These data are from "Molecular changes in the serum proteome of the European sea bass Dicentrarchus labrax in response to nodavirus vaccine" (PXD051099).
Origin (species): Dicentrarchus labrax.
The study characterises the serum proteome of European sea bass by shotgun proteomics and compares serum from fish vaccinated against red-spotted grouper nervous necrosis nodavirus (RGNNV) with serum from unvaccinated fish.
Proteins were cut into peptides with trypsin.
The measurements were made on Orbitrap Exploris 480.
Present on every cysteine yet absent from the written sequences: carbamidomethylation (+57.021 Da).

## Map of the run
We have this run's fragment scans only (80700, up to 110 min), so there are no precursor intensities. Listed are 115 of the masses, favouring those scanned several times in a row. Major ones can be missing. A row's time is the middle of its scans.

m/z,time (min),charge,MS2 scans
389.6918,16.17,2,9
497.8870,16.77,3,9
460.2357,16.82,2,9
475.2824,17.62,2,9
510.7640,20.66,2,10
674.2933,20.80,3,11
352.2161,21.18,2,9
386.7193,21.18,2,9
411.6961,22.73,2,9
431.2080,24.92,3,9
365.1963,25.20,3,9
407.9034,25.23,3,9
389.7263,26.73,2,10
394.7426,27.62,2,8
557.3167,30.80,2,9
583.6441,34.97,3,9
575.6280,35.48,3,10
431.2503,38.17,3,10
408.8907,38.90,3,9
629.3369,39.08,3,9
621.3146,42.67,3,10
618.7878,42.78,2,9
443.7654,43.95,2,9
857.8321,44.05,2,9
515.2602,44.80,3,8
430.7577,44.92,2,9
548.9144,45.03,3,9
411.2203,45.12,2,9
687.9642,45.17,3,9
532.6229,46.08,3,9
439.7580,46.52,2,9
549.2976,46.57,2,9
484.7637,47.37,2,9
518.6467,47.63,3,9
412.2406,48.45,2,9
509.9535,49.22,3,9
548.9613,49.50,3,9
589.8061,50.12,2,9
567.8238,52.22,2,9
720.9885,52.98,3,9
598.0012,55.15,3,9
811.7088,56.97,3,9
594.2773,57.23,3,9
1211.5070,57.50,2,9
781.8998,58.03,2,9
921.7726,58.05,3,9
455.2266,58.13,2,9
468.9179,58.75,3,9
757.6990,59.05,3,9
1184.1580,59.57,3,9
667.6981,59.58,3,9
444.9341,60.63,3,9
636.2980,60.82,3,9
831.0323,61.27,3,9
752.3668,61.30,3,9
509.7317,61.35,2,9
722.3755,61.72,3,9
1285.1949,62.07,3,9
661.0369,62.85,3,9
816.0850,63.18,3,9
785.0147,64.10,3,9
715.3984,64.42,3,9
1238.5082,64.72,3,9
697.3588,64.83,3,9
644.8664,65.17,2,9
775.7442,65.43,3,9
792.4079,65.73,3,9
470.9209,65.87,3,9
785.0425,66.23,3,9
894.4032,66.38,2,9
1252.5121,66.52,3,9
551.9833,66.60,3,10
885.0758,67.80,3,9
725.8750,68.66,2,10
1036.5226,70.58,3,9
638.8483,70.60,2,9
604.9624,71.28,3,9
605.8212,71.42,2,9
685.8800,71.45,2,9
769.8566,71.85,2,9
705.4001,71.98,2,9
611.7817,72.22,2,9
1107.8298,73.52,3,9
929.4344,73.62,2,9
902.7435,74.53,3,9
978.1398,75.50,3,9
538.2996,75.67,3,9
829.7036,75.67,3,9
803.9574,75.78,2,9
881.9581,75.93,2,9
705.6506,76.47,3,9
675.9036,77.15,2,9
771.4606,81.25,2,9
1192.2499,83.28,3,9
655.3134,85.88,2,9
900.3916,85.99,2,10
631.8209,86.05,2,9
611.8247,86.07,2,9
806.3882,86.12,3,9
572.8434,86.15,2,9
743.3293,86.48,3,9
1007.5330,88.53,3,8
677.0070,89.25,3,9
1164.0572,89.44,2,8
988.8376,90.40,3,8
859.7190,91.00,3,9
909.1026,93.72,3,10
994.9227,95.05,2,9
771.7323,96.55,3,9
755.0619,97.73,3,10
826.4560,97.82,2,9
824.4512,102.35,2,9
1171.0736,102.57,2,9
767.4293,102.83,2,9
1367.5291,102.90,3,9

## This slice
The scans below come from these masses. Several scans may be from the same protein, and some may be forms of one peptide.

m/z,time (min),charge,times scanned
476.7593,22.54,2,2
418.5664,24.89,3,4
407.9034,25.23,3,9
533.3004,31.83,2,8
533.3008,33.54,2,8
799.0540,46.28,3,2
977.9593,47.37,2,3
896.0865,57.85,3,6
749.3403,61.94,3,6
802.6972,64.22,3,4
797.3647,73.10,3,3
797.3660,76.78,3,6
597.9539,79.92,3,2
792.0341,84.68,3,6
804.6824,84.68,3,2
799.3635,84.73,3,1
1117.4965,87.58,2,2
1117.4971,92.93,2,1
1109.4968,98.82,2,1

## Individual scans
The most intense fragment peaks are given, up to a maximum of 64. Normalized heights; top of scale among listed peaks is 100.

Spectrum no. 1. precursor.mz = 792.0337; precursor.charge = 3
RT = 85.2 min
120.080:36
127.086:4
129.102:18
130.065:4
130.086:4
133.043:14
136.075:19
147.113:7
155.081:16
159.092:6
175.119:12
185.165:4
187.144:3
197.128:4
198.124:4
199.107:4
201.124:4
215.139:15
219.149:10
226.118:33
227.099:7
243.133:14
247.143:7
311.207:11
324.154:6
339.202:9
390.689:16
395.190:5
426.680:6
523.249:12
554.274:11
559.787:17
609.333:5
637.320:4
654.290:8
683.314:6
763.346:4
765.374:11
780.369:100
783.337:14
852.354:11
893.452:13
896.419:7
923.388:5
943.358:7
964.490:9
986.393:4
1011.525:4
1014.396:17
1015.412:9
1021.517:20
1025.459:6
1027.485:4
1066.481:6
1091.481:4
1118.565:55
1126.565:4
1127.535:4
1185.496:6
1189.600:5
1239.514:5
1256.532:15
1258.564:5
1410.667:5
Fragment matches:
175.119,y1 +R
554.274,y4 +MFT
683.314,y5 +E
780.369,y6 +P
390.689,y6++
893.452,y7 +L
964.490,y8 +A
1021.517,y9 +G
1118.565,y10 +P
559.787,y10++
1189.600,y11 +A
1066.481,y19++
243.133,b2 +LE
637.320,b6
765.374,b7 +Q
896.419,b8 +M
1025.459,b9 +E
1185.496,b10 +C
1256.532,b11 +A
763.346,y6-NH3
215.139,a2
127.086,int(PG-CO)
155.081,int(PG)
226.118,int(APG)
324.154,int(EPP)
339.202,int(PGAL)
395.190,int(PPEA)
523.249,int(PPEAQ)
654.290,int(PPEAQM)
120.080,immonium F
133.043,immonium C(cam)
Best match: LEPPEAQMECAPGALPEMFTR
Posterior probability: 99%
Next best: none

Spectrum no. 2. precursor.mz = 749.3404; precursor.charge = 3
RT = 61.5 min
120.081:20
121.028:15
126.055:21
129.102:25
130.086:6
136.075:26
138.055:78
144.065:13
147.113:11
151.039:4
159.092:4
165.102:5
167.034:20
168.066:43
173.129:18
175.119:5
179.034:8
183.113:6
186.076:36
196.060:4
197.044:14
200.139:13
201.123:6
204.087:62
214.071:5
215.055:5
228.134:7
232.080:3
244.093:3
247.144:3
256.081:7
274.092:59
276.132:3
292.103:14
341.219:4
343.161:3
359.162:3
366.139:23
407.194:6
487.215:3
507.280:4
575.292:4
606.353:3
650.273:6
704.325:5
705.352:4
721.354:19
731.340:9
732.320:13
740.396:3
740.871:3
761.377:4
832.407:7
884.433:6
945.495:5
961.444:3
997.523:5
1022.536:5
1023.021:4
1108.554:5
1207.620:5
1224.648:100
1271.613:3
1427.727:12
Fragment matches:
147.113,y1 +K
507.280,y5
606.353,y6 +V
884.433,y8 +YD
997.523,y9 +L
228.134,b2 +NL
341.219,b3 +L
129.102,y1-H2O
130.086,y1-NH3
200.139,a2
138.055,HexNAc fragment oxonium
144.065,HexNAc fragment oxonium
168.066,HexNAc-2H2O oxonium
186.076,HexNAc-H2O oxonium
204.087,HexNAc oxonium
274.092,NeuAc-H2O oxonium
292.103,NeuAc oxonium
366.139,HexHexNAc oxonium
1224.648,Y0
1427.727,Y1
136.075,immonium Y
Best match: NLLYDVASTTK with O-linked sugar of composition HexNAc2Hex2NeuAc1 (+1021.360 Da); the site is not settled
Posterior probability: 90%
Next best: none

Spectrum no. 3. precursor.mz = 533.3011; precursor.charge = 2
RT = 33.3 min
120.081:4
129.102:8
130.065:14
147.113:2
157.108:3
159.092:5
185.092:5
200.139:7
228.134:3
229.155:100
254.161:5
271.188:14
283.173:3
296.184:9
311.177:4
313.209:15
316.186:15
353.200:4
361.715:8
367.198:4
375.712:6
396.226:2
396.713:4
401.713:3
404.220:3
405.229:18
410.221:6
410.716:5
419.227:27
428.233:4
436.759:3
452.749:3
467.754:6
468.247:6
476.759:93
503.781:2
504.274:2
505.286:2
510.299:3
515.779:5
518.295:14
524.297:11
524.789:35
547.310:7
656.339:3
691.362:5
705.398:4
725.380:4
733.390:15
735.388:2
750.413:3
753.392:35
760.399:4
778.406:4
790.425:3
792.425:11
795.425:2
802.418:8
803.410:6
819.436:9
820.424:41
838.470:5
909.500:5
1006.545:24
Fragment matches:
229.155,y2 +PL
316.186,y3 +S
656.339,y6 +PGW
753.392,y7 +P
909.500,y8 +R
313.209,b2 +RR
254.161,b4++ +PP
750.413,b6 +GW
375.712,b6++
419.227,b7++ +S
467.754,b8++ +P
735.388,y7-H2O
296.184,b2-NH3
547.310,b5-NH3
733.390,b6-NH3
367.198,b6-NH3++
819.436,b7-H2O
820.424,b7-NH3
410.221,b7-H2O++
410.716,b7-NH3++
524.297,precursor-H2O++
524.789,precursor-NH3++
185.092,int(SP)
159.092,immonium W
Best match: RRPPGWSPL
Posterior probability: 99%
Next best: none

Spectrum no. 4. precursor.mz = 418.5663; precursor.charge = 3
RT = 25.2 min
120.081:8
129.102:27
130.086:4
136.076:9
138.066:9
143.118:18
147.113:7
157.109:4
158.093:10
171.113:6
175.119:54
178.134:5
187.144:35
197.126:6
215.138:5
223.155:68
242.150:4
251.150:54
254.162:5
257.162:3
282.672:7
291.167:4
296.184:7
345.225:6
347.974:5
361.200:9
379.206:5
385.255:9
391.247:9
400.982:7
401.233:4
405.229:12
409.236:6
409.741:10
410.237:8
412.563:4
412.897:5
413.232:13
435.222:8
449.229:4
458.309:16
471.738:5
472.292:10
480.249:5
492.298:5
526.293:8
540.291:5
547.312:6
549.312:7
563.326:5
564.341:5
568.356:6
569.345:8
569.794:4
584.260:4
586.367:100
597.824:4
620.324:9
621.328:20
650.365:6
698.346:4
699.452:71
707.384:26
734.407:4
Fragment matches:
175.119,y1 +R
385.255,y3 +PL
472.292,y4 +S
157.109,b2++ +RR
254.162,b4++ +PP
564.341,b5 +G
282.672,b5++
435.222,b7++ +W[+31.9898]S
540.291,b9++ +PL
158.093,y1-NH3
296.184,b2-NH3
547.312,b5-NH3
412.563,precursor-H2O+++
412.897,precursor-NH3+++
Best match: RRPPGW[+31.9898]SPLR
Posterior probability: 90%
Next best: none

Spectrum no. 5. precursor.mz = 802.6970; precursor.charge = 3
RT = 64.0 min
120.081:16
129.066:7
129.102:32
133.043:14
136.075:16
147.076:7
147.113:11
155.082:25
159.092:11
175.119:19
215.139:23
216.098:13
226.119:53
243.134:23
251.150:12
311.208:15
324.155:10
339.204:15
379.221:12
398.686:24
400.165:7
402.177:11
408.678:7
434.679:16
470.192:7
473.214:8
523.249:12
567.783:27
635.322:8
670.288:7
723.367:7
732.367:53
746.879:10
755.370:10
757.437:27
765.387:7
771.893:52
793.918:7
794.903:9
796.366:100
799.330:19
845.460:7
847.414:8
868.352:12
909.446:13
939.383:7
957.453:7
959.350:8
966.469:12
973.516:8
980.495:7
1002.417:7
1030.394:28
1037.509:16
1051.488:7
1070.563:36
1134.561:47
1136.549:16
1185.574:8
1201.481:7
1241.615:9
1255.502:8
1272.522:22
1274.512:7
Fragment matches:
175.119,y1 +R
796.366,y6
398.686,y6++
909.446,y7 +L
980.495,y8 +A
1037.509,y9 +G
1134.561,y10 +P
567.783,y10++
243.134,b2 +LE
1201.481,b10
1272.522,b11 +A
732.367,y6-CH4SO
973.516,y9-CH4SO
1070.563,y10-CH4SO
1255.502,b11-NH3
215.139,a2
226.119,int(APG)
324.155,int(EPP)
339.204,int(PGAL)
523.249,int(PPEAQ)
670.288,int(PPEAQM[+15.9949])
120.081,immonium F
133.043,immonium C(cam)
Best match: LEPPEAQM[+15.9949]ECAPGALPEM[+15.9949]FTR
Posterior probability: 90%
Next best: none

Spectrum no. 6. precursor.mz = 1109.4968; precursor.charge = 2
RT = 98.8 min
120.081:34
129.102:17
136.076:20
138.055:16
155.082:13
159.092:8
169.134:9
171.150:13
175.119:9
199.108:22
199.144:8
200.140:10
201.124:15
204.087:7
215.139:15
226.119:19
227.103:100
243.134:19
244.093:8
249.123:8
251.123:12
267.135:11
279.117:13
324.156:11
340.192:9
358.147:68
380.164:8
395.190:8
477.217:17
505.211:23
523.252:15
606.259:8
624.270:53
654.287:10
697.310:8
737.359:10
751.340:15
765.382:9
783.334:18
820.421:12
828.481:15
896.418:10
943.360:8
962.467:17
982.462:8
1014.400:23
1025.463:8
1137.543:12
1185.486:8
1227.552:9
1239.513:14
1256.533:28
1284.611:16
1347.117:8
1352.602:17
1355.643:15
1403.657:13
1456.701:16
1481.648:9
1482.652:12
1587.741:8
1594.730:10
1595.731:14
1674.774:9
Compared with scan 1, the neutral mass is about 156.10 Da lighter. Shared peaks include that scan's b2, b7, b8, b9, b10 and b11. Moved by the same mass: scan 1's y6 to 624.270 (y5 here), y7 to 737.359 (y6 here), y10 to 962.467 (y9 here).
Fragment matches:
267.135,y2 +FT
624.270,y5 +PEM
737.359,y6 +L
962.467,y9 +PGA
243.134,b2 +LE
340.192,b3 +P
765.382,b7
896.418,b8 +M
1025.463,b9 +E
1185.486,b10 +C
1256.533,b11 +A
1481.648,b14 +PGA
1594.730,b15 +L
249.123,y2-H2O
380.164,y3-H2O
606.259,y5-H2O
1239.513,b11-NH3
1674.774,b16-NH3
215.139,a2
226.119,int(APG)
324.156,int(EPP)
358.147,int(PEM)
505.211,int(PEMF)
523.252,int(PPEAQ)
120.081,immonium F
1482.652,b14 isotope
1595.731,b15 isotope
Best match: LEPPEAQMECAPGALPEMFT
Posterior probability: 99%
Next best: none

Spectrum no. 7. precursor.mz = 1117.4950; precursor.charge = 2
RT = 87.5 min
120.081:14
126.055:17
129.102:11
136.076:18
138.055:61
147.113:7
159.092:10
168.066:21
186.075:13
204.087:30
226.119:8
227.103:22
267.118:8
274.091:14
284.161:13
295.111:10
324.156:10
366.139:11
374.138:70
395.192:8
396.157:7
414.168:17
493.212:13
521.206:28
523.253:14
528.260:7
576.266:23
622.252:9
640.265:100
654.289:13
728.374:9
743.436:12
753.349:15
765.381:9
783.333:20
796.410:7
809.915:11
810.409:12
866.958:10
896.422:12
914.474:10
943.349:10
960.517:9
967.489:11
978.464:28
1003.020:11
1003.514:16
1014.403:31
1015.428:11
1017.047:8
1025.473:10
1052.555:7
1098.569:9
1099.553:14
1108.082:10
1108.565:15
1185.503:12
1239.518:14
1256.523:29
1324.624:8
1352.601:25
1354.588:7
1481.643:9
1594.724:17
Relative to scan 6, this peptide measures about 16.00 Da heavier. Recurring here: scan 6's b7, b8, b9, b10, b11, b14 and b15. Shifted by that mass: scan 6's y5 to 640.265, y6 to 753.349, y9 to 978.464.
Fragment matches:
414.168,y3 +M[+15.9949]FT
640.265,y5 +PE
753.349,y6 +L
978.464,y9 +PGA
765.381,b7
896.422,b8 +M
1025.473,b9 +E
1185.503,b10 +C
1256.523,b11 +A
1481.643,b14 +PGA
1594.724,b15 +L
396.157,y3-H2O
576.266,y5-CH4SO
622.252,y5-H2O
1239.518,b11-NH3
226.119,int(APG)
324.156,int(EPP)
374.138,int(PEM[+15.9949])
395.192,int(PPEA)
521.206,int(PEM[+15.9949]F)
523.253,int(PPEAQ)
654.289,int(PPEAQM)
120.081,immonium F
Best match: LEPPEAQMECAPGALPEM[+15.9949]FT
Posterior probability: 90%
Next best: none

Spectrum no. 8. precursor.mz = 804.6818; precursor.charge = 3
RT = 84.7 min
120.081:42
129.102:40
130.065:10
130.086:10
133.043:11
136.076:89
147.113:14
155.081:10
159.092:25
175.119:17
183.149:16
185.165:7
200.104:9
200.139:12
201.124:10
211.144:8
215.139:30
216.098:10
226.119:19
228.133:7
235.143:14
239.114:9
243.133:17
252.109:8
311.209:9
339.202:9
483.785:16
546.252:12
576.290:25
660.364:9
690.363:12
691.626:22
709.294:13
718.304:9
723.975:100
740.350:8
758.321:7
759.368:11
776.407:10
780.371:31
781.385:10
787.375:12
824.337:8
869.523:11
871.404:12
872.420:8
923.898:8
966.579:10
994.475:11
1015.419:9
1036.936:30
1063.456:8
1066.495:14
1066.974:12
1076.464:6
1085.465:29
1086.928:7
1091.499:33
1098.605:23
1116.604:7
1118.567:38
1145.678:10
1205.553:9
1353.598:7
Fragment matches:
175.119,y1 +R
780.371,y6
1118.567,y10
824.337,y14++
923.898,y16++ +AQ
1036.936,y18++ +PE
691.626,y18+++
1085.465,y19++ +P
723.975,y19+++
243.133,b2 +LE
1076.464,y19-H2O++
215.139,a2
226.119,int(APG)
339.202,int(PGAL)
120.081,immonium F
133.043,immonium C(cam)
Best match: LEPPEAQMECAPGALPEMFTR plus a calcium ion in place of two protons (+37.947 Da), site not determined
Posterior probability: 40%
Next best: something unlisted - 60%

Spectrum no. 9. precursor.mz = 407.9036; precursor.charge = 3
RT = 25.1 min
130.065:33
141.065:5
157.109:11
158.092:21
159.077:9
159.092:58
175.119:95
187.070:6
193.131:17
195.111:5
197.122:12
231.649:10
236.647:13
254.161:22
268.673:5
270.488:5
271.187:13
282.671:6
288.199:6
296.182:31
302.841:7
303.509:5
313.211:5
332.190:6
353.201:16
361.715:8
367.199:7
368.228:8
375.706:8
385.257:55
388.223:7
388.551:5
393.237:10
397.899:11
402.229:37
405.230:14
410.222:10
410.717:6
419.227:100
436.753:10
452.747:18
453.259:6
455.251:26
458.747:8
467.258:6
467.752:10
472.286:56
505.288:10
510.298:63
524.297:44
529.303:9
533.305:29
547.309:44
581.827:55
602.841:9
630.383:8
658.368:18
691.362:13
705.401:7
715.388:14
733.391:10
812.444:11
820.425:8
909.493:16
Relative to scan 4, this peptide measures about 31.99 Da lighter. Shared peaks include that scan's b2++, b4++, b5++, y1, y3 and y4. Shifted by that mass, divided by the ion's charge: scan 4's b7++ to 419.227, b9++ to 524.297.
Fragment matches:
175.119,y1 +R
288.199,y2 +L
385.257,y3 +P
193.131,y3++
472.286,y4 +S
236.647,y4++
658.368,y5 +W
715.388,y6 +G
812.444,y7 +P
909.493,y8 +P
455.251,y8++
533.305,y9++ +R
313.211,b2 +RR
157.109,b2++
254.161,b4++ +PP
282.671,b5++ +G
375.706,b6++ +W
419.227,b7++ +S
467.752,b8++ +P
524.297,b9++ +L
158.092,y1-NH3
368.228,y3-NH3
296.182,b2-NH3
393.237,b3-NH3
197.122,b3-NH3++
547.309,b5-NH3
733.391,b6-NH3
367.199,b6-NH3++
820.425,b7-NH3
410.222,b7-H2O++
410.717,b7-NH3++
458.747,b8-H2O++
402.229,precursor-NH3+++
195.111,int(PP)
159.092,immonium W
Best match: RRPPGWSPLR
Posterior probability: 99%
Next best: none

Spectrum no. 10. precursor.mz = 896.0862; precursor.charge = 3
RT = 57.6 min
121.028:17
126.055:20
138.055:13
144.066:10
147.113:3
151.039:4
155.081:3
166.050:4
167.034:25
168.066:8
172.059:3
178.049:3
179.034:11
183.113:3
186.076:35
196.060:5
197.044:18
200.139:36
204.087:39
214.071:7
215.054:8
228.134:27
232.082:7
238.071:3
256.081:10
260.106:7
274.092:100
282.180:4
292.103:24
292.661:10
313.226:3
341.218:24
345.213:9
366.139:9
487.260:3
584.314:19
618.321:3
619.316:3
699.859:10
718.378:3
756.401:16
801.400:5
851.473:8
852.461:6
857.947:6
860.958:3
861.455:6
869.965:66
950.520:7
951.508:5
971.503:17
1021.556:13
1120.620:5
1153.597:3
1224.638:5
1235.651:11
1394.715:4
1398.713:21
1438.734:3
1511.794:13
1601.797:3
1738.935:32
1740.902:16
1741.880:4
Fragment matches:
147.113,y1 +K
345.213,y3 +PT
950.520,y9
1021.556,y10 +A
1120.620,y11 +V
1235.651,y12 +D
618.321,y12++
1398.713,y13 +Y
699.859,y13++
1511.794,y14 +L
756.401,y14++
228.134,b2 +NL
341.218,b3 +L
718.378,b6 +YDV
1394.715,b13
200.139,a2
313.226,a3
138.055,HexNAc fragment oxonium
144.066,HexNAc fragment oxonium
168.066,HexNAc-2H2O oxonium
186.076,HexNAc-H2O oxonium
204.087,HexNAc oxonium
274.092,NeuAc-H2O oxonium
292.103,NeuAc oxonium
366.139,HexHexNAc oxonium
869.965,Y0++
971.503,Y1++
1738.935,Y0
Best match: NLLYDVASTTKSTPTK plus O-linked sugar of composition HexNAc1Hex1NeuAc2 (+947.323 Da), site not determined
Posterior probability: 90%
Next best: none

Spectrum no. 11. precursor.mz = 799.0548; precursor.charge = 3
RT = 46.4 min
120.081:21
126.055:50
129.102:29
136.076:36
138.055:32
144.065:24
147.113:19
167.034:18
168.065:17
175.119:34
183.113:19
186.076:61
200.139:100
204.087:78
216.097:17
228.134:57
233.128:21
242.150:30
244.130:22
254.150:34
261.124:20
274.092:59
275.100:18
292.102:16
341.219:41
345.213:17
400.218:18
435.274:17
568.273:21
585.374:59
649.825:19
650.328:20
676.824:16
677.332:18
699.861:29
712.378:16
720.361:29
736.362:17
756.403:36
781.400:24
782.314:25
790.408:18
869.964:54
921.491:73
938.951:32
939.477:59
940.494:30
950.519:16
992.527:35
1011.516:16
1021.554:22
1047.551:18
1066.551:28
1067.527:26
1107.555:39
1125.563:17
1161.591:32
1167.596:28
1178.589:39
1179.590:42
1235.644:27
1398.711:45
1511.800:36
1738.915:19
Fragment matches:
147.113,y1 +K
345.213,y3 +PT
950.519,y9
1021.554,y10 +A
1235.644,y12 +DV
1398.711,y13 +Y
699.861,y13++
1511.800,y14 +L
756.403,y14++
228.134,b2 +NL
341.219,b3 +L
129.102,y1-H2O
200.139,a2
138.055,HexNAc fragment oxonium
144.065,HexNAc fragment oxonium
168.065,HexNAc-2H2O oxonium
186.076,HexNAc-H2O oxonium
204.087,HexNAc oxonium
274.092,NeuAc-H2O oxonium
292.102,NeuAc oxonium
869.964,Y0++
1738.915,Y0
136.076,immonium Y
Best match: NLLYDVASTTKSTPTK + O-linked sugar of composition HexNAc1Hex1NeuAc1 (+656.228 Da) (site open)
Posterior probability: 90%
Next best: none

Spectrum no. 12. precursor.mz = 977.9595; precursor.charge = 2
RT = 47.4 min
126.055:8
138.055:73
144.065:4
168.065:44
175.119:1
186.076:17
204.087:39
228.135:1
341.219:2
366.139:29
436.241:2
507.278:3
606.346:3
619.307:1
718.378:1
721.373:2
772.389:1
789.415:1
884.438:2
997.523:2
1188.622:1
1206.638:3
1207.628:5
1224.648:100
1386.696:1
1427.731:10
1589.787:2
Fragment matches:
436.241,y4
507.278,y5 +A
606.346,y6 +V
721.373,y7 +D
884.438,y8 +Y
997.523,y9 +L
228.135,b2 +NL
341.219,b3 +L
619.307,b5 +YD
718.378,b6 +V
789.415,b7 +A
772.389,b7-NH3
138.055,HexNAc fragment oxonium
144.065,HexNAc fragment oxonium
168.065,HexNAc-2H2O oxonium
186.076,HexNAc-H2O oxonium
204.087,HexNAc oxonium
366.139,HexHexNAc oxonium
1224.648,Y0
1427.731,Y1
Best match: NLLYDVASTTK with O-linked sugar of composition HexNAc2Hex2 (+730.264 Da); the site is not settled
Posterior probability: 90%
Next best: none

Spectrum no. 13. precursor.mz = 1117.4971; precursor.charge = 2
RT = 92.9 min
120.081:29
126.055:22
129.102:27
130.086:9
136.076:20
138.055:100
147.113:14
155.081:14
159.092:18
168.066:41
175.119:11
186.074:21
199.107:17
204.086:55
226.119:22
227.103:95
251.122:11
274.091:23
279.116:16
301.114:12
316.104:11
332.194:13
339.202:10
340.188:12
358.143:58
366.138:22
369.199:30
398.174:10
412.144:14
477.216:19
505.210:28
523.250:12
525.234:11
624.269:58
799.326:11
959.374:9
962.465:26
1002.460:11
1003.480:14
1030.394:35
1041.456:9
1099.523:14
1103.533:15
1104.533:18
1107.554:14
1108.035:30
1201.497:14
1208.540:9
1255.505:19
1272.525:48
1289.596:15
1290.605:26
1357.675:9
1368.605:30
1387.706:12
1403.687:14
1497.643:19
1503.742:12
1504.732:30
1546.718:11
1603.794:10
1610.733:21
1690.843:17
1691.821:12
Against scan 6, the neutral mass is about 16.00 Da heavier. Recurring here: scan 6's b3, y5 and y9. Moved by the same mass: that scan's b9 to 1041.456, b10 to 1201.497, b11 to 1272.525, b14 to 1497.643, b15 to 1610.733.
Fragment matches:
398.174,y3 +MFT
624.269,y5 +PE
962.465,y9
340.188,b3 +LEP
1041.456,b9
1201.497,b10 +C
1272.525,b11 +A
1497.643,b14 +PGA
1610.733,b15 +L
1255.505,b11-NH3
1546.718,b15-CH4SO
120.081,immonium F
Best match: LEPPEAQM[+15.9949]ECAPGALPEMFT
Posterior probability: 80%
Next best: something unlisted - 20%

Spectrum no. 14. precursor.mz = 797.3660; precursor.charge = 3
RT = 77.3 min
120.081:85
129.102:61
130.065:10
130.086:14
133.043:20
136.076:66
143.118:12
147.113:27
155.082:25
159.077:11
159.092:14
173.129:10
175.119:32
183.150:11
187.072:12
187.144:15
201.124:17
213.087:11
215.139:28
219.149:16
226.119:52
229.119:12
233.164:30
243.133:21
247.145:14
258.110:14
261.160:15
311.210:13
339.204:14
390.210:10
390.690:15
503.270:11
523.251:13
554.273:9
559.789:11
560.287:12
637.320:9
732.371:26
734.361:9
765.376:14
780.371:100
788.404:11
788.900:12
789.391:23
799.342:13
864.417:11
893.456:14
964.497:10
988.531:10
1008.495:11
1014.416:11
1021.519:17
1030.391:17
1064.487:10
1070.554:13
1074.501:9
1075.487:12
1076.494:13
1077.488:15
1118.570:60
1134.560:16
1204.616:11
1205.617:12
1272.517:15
Against scan 5, the neutral mass is about 15.99 Da lighter. Shared peaks include scan 5's b2, b11 and y1. Moved by the same mass, divided by the ion's charge: that scan's y6 to 780.371, y6++ to 390.690, y7 to 893.456, y8 to 964.497, y9 to 1021.519.
Fragment matches:
175.119,y1 +R
554.273,y4 +MFT
780.371,y6 +PE
390.690,y6++
893.456,y7 +L
964.497,y8 +A
1021.519,y9 +G
1118.570,y10 +P
559.789,y10++
1074.501,y19++
243.133,b2 +LE
637.320,b6
765.376,b7 +Q
1272.517,b11
215.139,a2
226.119,int(APG)
339.204,int(PGAL)
523.251,int(PPEAQ)
120.081,immonium F
133.043,immonium C(cam)
560.287,y10++ isotope
Best match: LEPPEAQM[+15.9949]ECAPGALPEMFTR
Posterior probability: 99%
Next best: none

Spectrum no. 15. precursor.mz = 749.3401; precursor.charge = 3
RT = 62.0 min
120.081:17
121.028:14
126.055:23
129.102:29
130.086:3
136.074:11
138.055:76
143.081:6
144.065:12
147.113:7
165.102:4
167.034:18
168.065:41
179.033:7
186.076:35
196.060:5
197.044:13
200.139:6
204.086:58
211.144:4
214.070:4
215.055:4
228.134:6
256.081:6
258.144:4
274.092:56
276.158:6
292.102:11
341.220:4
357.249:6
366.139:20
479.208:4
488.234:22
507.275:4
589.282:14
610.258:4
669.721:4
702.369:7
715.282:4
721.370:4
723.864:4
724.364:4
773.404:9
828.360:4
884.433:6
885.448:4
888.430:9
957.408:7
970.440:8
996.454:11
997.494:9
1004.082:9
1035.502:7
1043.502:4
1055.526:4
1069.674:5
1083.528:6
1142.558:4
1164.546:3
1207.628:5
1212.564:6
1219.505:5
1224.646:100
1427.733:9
Fragment matches:
147.113,y1 +K
507.275,y5
721.370,y7 +DV
884.433,y8 +Y
228.134,b2 +NL
341.220,b3 +L
129.102,y1-H2O
130.086,y1-NH3
200.139,a2
138.055,HexNAc fragment oxonium
144.065,HexNAc fragment oxonium
168.065,HexNAc-2H2O oxonium
186.076,HexNAc-H2O oxonium
204.086,HexNAc oxonium
274.092,NeuAc-H2O oxonium
292.102,NeuAc oxonium
366.139,HexHexNAc oxonium
1224.646,Y0
1427.733,Y1
258.144,int(VAS)
136.074,immonium Y
Best match: NLLYDVASTTK and O-linked sugar of composition HexNAc2Hex2NeuAc1 (+1021.360 Da), position not fixed by the fragments
Posterior probability: 90%
Next best: none

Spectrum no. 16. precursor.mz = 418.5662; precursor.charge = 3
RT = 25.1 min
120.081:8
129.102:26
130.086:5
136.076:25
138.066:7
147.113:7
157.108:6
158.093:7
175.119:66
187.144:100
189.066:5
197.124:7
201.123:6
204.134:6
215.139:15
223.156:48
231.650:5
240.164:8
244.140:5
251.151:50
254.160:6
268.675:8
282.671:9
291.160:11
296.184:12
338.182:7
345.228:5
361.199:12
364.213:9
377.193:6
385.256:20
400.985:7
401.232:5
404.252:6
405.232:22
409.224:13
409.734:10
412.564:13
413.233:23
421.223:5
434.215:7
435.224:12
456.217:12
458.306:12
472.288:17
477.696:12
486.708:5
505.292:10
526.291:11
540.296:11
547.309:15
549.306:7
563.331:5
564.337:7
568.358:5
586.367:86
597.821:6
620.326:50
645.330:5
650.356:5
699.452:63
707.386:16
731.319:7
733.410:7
Same precursor as scan 4 and at about the same time. Recurring here: scan 4's b4++, b5, b5++, b7++, b9++, y1, y3 and y4.
Fragment matches:
175.119,y1 +R
385.256,y3 +PL
472.288,y4 +S
549.306,y9++
157.108,b2++ +RR
254.160,b4++ +PP
564.337,b5 +G
282.671,b5++
435.224,b7++ +W[+31.9898]S
540.296,b9++ +PL
158.093,y1-NH3
296.184,b2-NH3
197.124,b3-NH3++
547.309,b5-NH3
412.564,precursor-H2O+++
Best match: RRPPGW[+31.9898]SPLR
Posterior probability: 90%
Next best: none

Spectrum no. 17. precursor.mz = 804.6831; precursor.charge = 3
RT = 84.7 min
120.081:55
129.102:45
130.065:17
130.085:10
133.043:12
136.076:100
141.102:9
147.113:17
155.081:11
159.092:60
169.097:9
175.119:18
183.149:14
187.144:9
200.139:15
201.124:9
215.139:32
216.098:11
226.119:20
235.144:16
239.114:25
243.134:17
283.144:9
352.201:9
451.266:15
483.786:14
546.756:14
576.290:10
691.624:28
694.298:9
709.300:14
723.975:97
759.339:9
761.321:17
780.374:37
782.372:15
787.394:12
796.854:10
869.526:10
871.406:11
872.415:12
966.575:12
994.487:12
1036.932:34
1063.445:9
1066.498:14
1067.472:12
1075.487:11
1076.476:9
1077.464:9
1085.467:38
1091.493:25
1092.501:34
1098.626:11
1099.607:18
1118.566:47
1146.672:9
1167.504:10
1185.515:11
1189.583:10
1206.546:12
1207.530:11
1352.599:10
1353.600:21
Fragment matches: none made
Best match: unassigned

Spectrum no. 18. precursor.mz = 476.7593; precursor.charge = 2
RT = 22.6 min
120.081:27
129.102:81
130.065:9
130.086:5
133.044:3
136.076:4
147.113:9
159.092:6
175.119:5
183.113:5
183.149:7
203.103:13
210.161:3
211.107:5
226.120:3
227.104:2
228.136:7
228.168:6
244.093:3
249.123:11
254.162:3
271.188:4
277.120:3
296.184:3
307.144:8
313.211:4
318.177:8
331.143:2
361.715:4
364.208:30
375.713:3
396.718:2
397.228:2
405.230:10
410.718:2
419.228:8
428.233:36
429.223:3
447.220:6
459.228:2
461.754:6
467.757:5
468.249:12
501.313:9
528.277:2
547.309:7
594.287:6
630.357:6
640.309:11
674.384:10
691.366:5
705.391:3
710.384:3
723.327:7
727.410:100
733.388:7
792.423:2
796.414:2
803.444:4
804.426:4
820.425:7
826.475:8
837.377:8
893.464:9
Compared with scan 3, the neutral mass is about 113.08 Da lighter. The peaks in common include scan 3's b2, b4++, b6++ and b7++. Moved by the same mass: scan 3's y3 to 203.103 (y2 here), y7 to 640.309 (y6 here), y8 to 796.414 (y7 here).
Fragment matches:
203.103,y2 +SP
640.309,y6
796.414,y7 +R
313.211,b2 +RR
254.162,b4++ +PP
375.713,b6++ +GW
419.228,b7++ +S
296.184,b2-NH3
547.309,b5-NH3
733.388,b6-NH3
820.425,b7-NH3
410.718,b7-NH3++
467.757,precursor-H2O++
468.249,precursor-NH3++
159.092,immonium W
Best match: RRPPGWSP
Posterior probability: 75%
Next best: something unlisted - 25%

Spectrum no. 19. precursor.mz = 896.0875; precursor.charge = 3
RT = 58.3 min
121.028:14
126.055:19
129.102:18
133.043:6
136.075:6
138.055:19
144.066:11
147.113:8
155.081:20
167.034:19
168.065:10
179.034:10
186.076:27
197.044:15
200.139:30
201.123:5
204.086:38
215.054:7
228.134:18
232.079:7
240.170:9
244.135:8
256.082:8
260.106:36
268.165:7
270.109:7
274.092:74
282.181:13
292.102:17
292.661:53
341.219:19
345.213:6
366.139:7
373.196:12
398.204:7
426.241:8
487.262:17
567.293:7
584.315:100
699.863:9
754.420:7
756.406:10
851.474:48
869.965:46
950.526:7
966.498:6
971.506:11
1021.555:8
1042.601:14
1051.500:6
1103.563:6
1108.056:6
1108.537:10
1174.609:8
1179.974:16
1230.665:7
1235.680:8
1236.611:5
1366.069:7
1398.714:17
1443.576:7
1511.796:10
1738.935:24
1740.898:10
Fragment matches:
147.113,y1 +K
345.213,y3 +PT
950.526,y9
1021.555,y10 +A
1398.714,y13 +YDV
699.863,y13++
1511.796,y14 +L
756.406,y14++
228.134,b2 +NL
341.219,b3 +L
129.102,y1-H2O
487.262,b4-NH3
200.139,a2
138.055,HexNAc fragment oxonium
144.066,HexNAc fragment oxonium
168.065,HexNAc-2H2O oxonium
186.076,HexNAc-H2O oxonium
204.086,HexNAc oxonium
274.092,NeuAc-H2O oxonium
292.102,NeuAc oxonium
366.139,HexHexNAc oxonium
869.965,Y0++
971.506,Y1++
1738.935,Y0
136.075,immonium Y
Best match: NLLYDVASTTKSTPTK with O-linked sugar of composition HexNAc1Hex1NeuAc2 (+947.323 Da) (unlocalised)
Posterior probability: 90%
Next best: none

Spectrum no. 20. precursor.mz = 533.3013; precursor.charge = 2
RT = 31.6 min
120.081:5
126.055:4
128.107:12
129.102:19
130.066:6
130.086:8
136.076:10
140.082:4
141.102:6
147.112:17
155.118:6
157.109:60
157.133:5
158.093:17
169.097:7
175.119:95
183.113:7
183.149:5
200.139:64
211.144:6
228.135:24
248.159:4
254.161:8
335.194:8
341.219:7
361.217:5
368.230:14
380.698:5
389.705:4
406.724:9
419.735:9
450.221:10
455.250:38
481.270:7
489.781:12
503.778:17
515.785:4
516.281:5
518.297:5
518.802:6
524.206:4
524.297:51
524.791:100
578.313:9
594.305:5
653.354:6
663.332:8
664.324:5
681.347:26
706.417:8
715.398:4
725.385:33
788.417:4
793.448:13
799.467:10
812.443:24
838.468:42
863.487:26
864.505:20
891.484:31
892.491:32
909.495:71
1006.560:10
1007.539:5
Relative to scan 9, this peptide measures about 156.10 Da lighter. The peaks in common include scan 9's y1, y7, y8 and y8++. Moved by the same mass, divided by the ion's charge: that scan's b8++ to 389.705 (b7++ here).
Fragment matches:
175.119,y1 +R
812.443,y7
406.724,y7++
909.495,y8 +P
455.250,y8++
254.161,b2 +RP
681.347,b6
389.705,b7++ +P
891.484,b8 +L
157.109,y1-H2O
158.093,y1-NH3
368.230,y3-NH3
228.135,y4-NH3++
663.332,b6-H2O
664.324,b6-NH3
380.698,b7-H2O++
653.354,a6
863.487,a8
524.297,precursor-H2O++
524.791,precursor-NH3++
183.149,int(PL-CO)
211.144,int(PL)
892.491,b8 isotope
Best match: RPPGWSPLR
Posterior probability: 99%
Next best: none
Likely also present: NLLFKDSTK/2 at m/z 533.30, with y1 147.112, y2 248.159, y3 335.194, b3 341.219, y4 450.221, y5 578.313, y6 725.385, y7 838.468

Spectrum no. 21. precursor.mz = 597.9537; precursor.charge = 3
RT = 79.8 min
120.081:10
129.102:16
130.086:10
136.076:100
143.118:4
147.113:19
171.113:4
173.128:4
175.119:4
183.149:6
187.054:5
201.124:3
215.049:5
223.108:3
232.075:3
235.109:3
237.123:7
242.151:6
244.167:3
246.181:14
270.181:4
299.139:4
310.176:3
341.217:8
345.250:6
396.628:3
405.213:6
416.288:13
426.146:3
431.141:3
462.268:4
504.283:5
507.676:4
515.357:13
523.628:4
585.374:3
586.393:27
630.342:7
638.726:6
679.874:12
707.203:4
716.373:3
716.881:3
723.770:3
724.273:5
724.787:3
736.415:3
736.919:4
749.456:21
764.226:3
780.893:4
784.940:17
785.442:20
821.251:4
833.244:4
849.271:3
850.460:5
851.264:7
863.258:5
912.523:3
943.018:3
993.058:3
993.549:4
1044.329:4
Fragment matches: none made
Best match: unidentified

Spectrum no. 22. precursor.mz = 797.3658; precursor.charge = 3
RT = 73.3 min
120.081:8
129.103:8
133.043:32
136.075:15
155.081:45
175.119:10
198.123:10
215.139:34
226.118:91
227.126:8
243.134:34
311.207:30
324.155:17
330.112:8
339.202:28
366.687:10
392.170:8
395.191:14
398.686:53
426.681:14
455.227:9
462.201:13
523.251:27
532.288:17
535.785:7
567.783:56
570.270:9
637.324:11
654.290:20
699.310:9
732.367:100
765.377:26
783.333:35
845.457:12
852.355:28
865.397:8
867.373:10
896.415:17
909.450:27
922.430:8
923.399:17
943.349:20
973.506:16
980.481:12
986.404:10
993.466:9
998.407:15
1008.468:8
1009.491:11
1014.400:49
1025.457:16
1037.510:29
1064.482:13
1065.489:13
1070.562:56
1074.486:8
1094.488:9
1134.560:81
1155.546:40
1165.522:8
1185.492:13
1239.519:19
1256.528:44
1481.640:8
The same precursor as scan 14, but 4 min earlier. A modification may sit on another residue here, which would move the fragments between the two sites. Shared peaks include scan 14's b2, b6, b7, y1 and y19++.
Fragment matches:
175.119,y1 +R
570.270,y4 +M[+15.9949]FT
699.310,y5 +E
398.686,y6++ +P
909.450,y7 +L
455.227,y7++
980.481,y8 +A
1037.510,y9 +G
1134.560,y10 +P
567.783,y10++
1074.486,y19++
243.134,b2 +LE
637.324,b6
765.377,b7 +Q
896.415,b8 +M
1025.457,b9 +E
1185.492,b10 +C
1256.528,b11 +A
1481.640,b14 +PGA
732.367,y6-CH4SO
366.687,y6-CH4SO++
973.506,y9-CH4SO
1070.562,y10-CH4SO
535.785,y10-CH4SO++
215.139,a2
226.118,int(APG)
324.155,int(EPP)
339.202,int(PGAL)
395.191,int(PPEA)
523.251,int(PPEAQ)
654.290,int(PPEAQM)
120.081,immonium F
133.043,immonium C(cam)
Best match: LEPPEAQMECAPGALPEM[+15.9949]FTR
Posterior probability: 99%
Next best: none

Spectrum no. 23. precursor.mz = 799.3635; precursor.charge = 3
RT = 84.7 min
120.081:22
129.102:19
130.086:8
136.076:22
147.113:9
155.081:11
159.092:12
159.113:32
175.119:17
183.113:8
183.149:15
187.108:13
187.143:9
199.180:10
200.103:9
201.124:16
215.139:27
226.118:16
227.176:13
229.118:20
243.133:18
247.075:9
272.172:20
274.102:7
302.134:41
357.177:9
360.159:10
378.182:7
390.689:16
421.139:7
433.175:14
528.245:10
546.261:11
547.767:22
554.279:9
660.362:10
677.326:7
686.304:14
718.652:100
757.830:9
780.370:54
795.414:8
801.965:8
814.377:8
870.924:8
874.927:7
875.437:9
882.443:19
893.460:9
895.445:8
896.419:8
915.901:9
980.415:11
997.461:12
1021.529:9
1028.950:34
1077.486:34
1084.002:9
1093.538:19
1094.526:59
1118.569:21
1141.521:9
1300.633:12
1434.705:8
Against scan 1, this peptide measures about 21.99 Da heavier. Shared peaks include that scan's b2, b8, y1, y4, y6, y6++, y7 and y10. Moved by the same mass, divided by the ion's charge: scan 1's y19++ to 1077.486.
Fragment matches:
175.119,y1 +R
554.279,y4 +MFT
780.370,y6 +PE
390.689,y6++
893.460,y7 +L
1118.569,y10 +PGA
915.901,y16++
980.415,y17++ +E
1028.950,y18++ +P
686.304,y18+++
1077.486,y19++ +P
718.652,y19+++
243.133,b2 +LE
896.419,b8
875.437,y7-H2O
215.139,a2
226.118,int(APG)
120.081,immonium F
Best match: LEPPEAQMECAPGALPEMFTR with a sodium ion in place of a proton (+21.982 Da) (unlocalised)
Posterior probability: 90%
Next best: none

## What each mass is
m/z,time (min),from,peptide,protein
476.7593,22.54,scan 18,RRPPGWSP (uncertain),"kng1, if the peptide is right"
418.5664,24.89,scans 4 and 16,RRPPGW[+31.9898]SPLR,kng1
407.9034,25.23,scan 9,RRPPGWSPLR,kng1
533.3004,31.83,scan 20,RPPGWSPLR,kng1
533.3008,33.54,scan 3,RRPPGWSPL,kng1
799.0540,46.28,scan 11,"NLLYDVASTTKSTPTK plus O-linked sugar of composition HexNAc1Hex1NeuAc1 (+656.228 Da), site not determined",kng1
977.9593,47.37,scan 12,"NLLYDVASTTK plus O-linked sugar of composition HexNAc2Hex2 (+730.264 Da), site not determined",kng1
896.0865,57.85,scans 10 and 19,NLLYDVASTTKSTPTK with O-linked sugar of composition HexNAc1Hex1NeuAc2 (+947.323 Da) (unlocalised),kng1
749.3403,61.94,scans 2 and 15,NLLYDVASTTK + O-linked sugar of composition HexNAc2Hex2NeuAc1 (+1021.360 Da) (site open),kng1
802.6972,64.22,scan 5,LEPPEAQM[+15.9949]ECAPGALPEM[+15.9949]FTR,kng1
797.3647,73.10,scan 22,LEPPEAQMECAPGALPEM[+15.9949]FTR,kng1
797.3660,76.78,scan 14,LEPPEAQM[+15.9949]ECAPGALPEMFTR,kng1
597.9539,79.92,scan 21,no label,-
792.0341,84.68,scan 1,LEPPEAQMECAPGALPEMFTR,kng1
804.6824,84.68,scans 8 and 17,"LEPPEAQMECAPGALPEMFTR, carrying a calcium ion in place of two protons (+37.947 Da) at an undetermined site (only a guess)","kng1, if the peptide is right"
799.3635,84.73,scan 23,"LEPPEAQMECAPGALPEMFTR and a sodium ion in place of a proton (+21.982 Da), position not fixed by the fragments",kng1
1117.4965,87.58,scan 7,LEPPEAQMECAPGALPEM[+15.9949]FT,kng1
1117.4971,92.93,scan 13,LEPPEAQM[+15.9949]ECAPGALPEMFT (uncertain),"kng1, if the peptide is right"
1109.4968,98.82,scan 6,LEPPEAQMECAPGALPEMFT,kng1

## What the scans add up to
- Scans 1, 2, 3, 4, 5, 6, 7, 9, 10, 11, 12, 14, 15, 16, 19, 20, 22 and 23: 7 peptides of Cystatin kininogen-type domain-containing protein (kng1, A0A8P4KQN8). These scans cover residues 324-370 of its 449 residues. Scans 8, 13 and 18 may belong here too.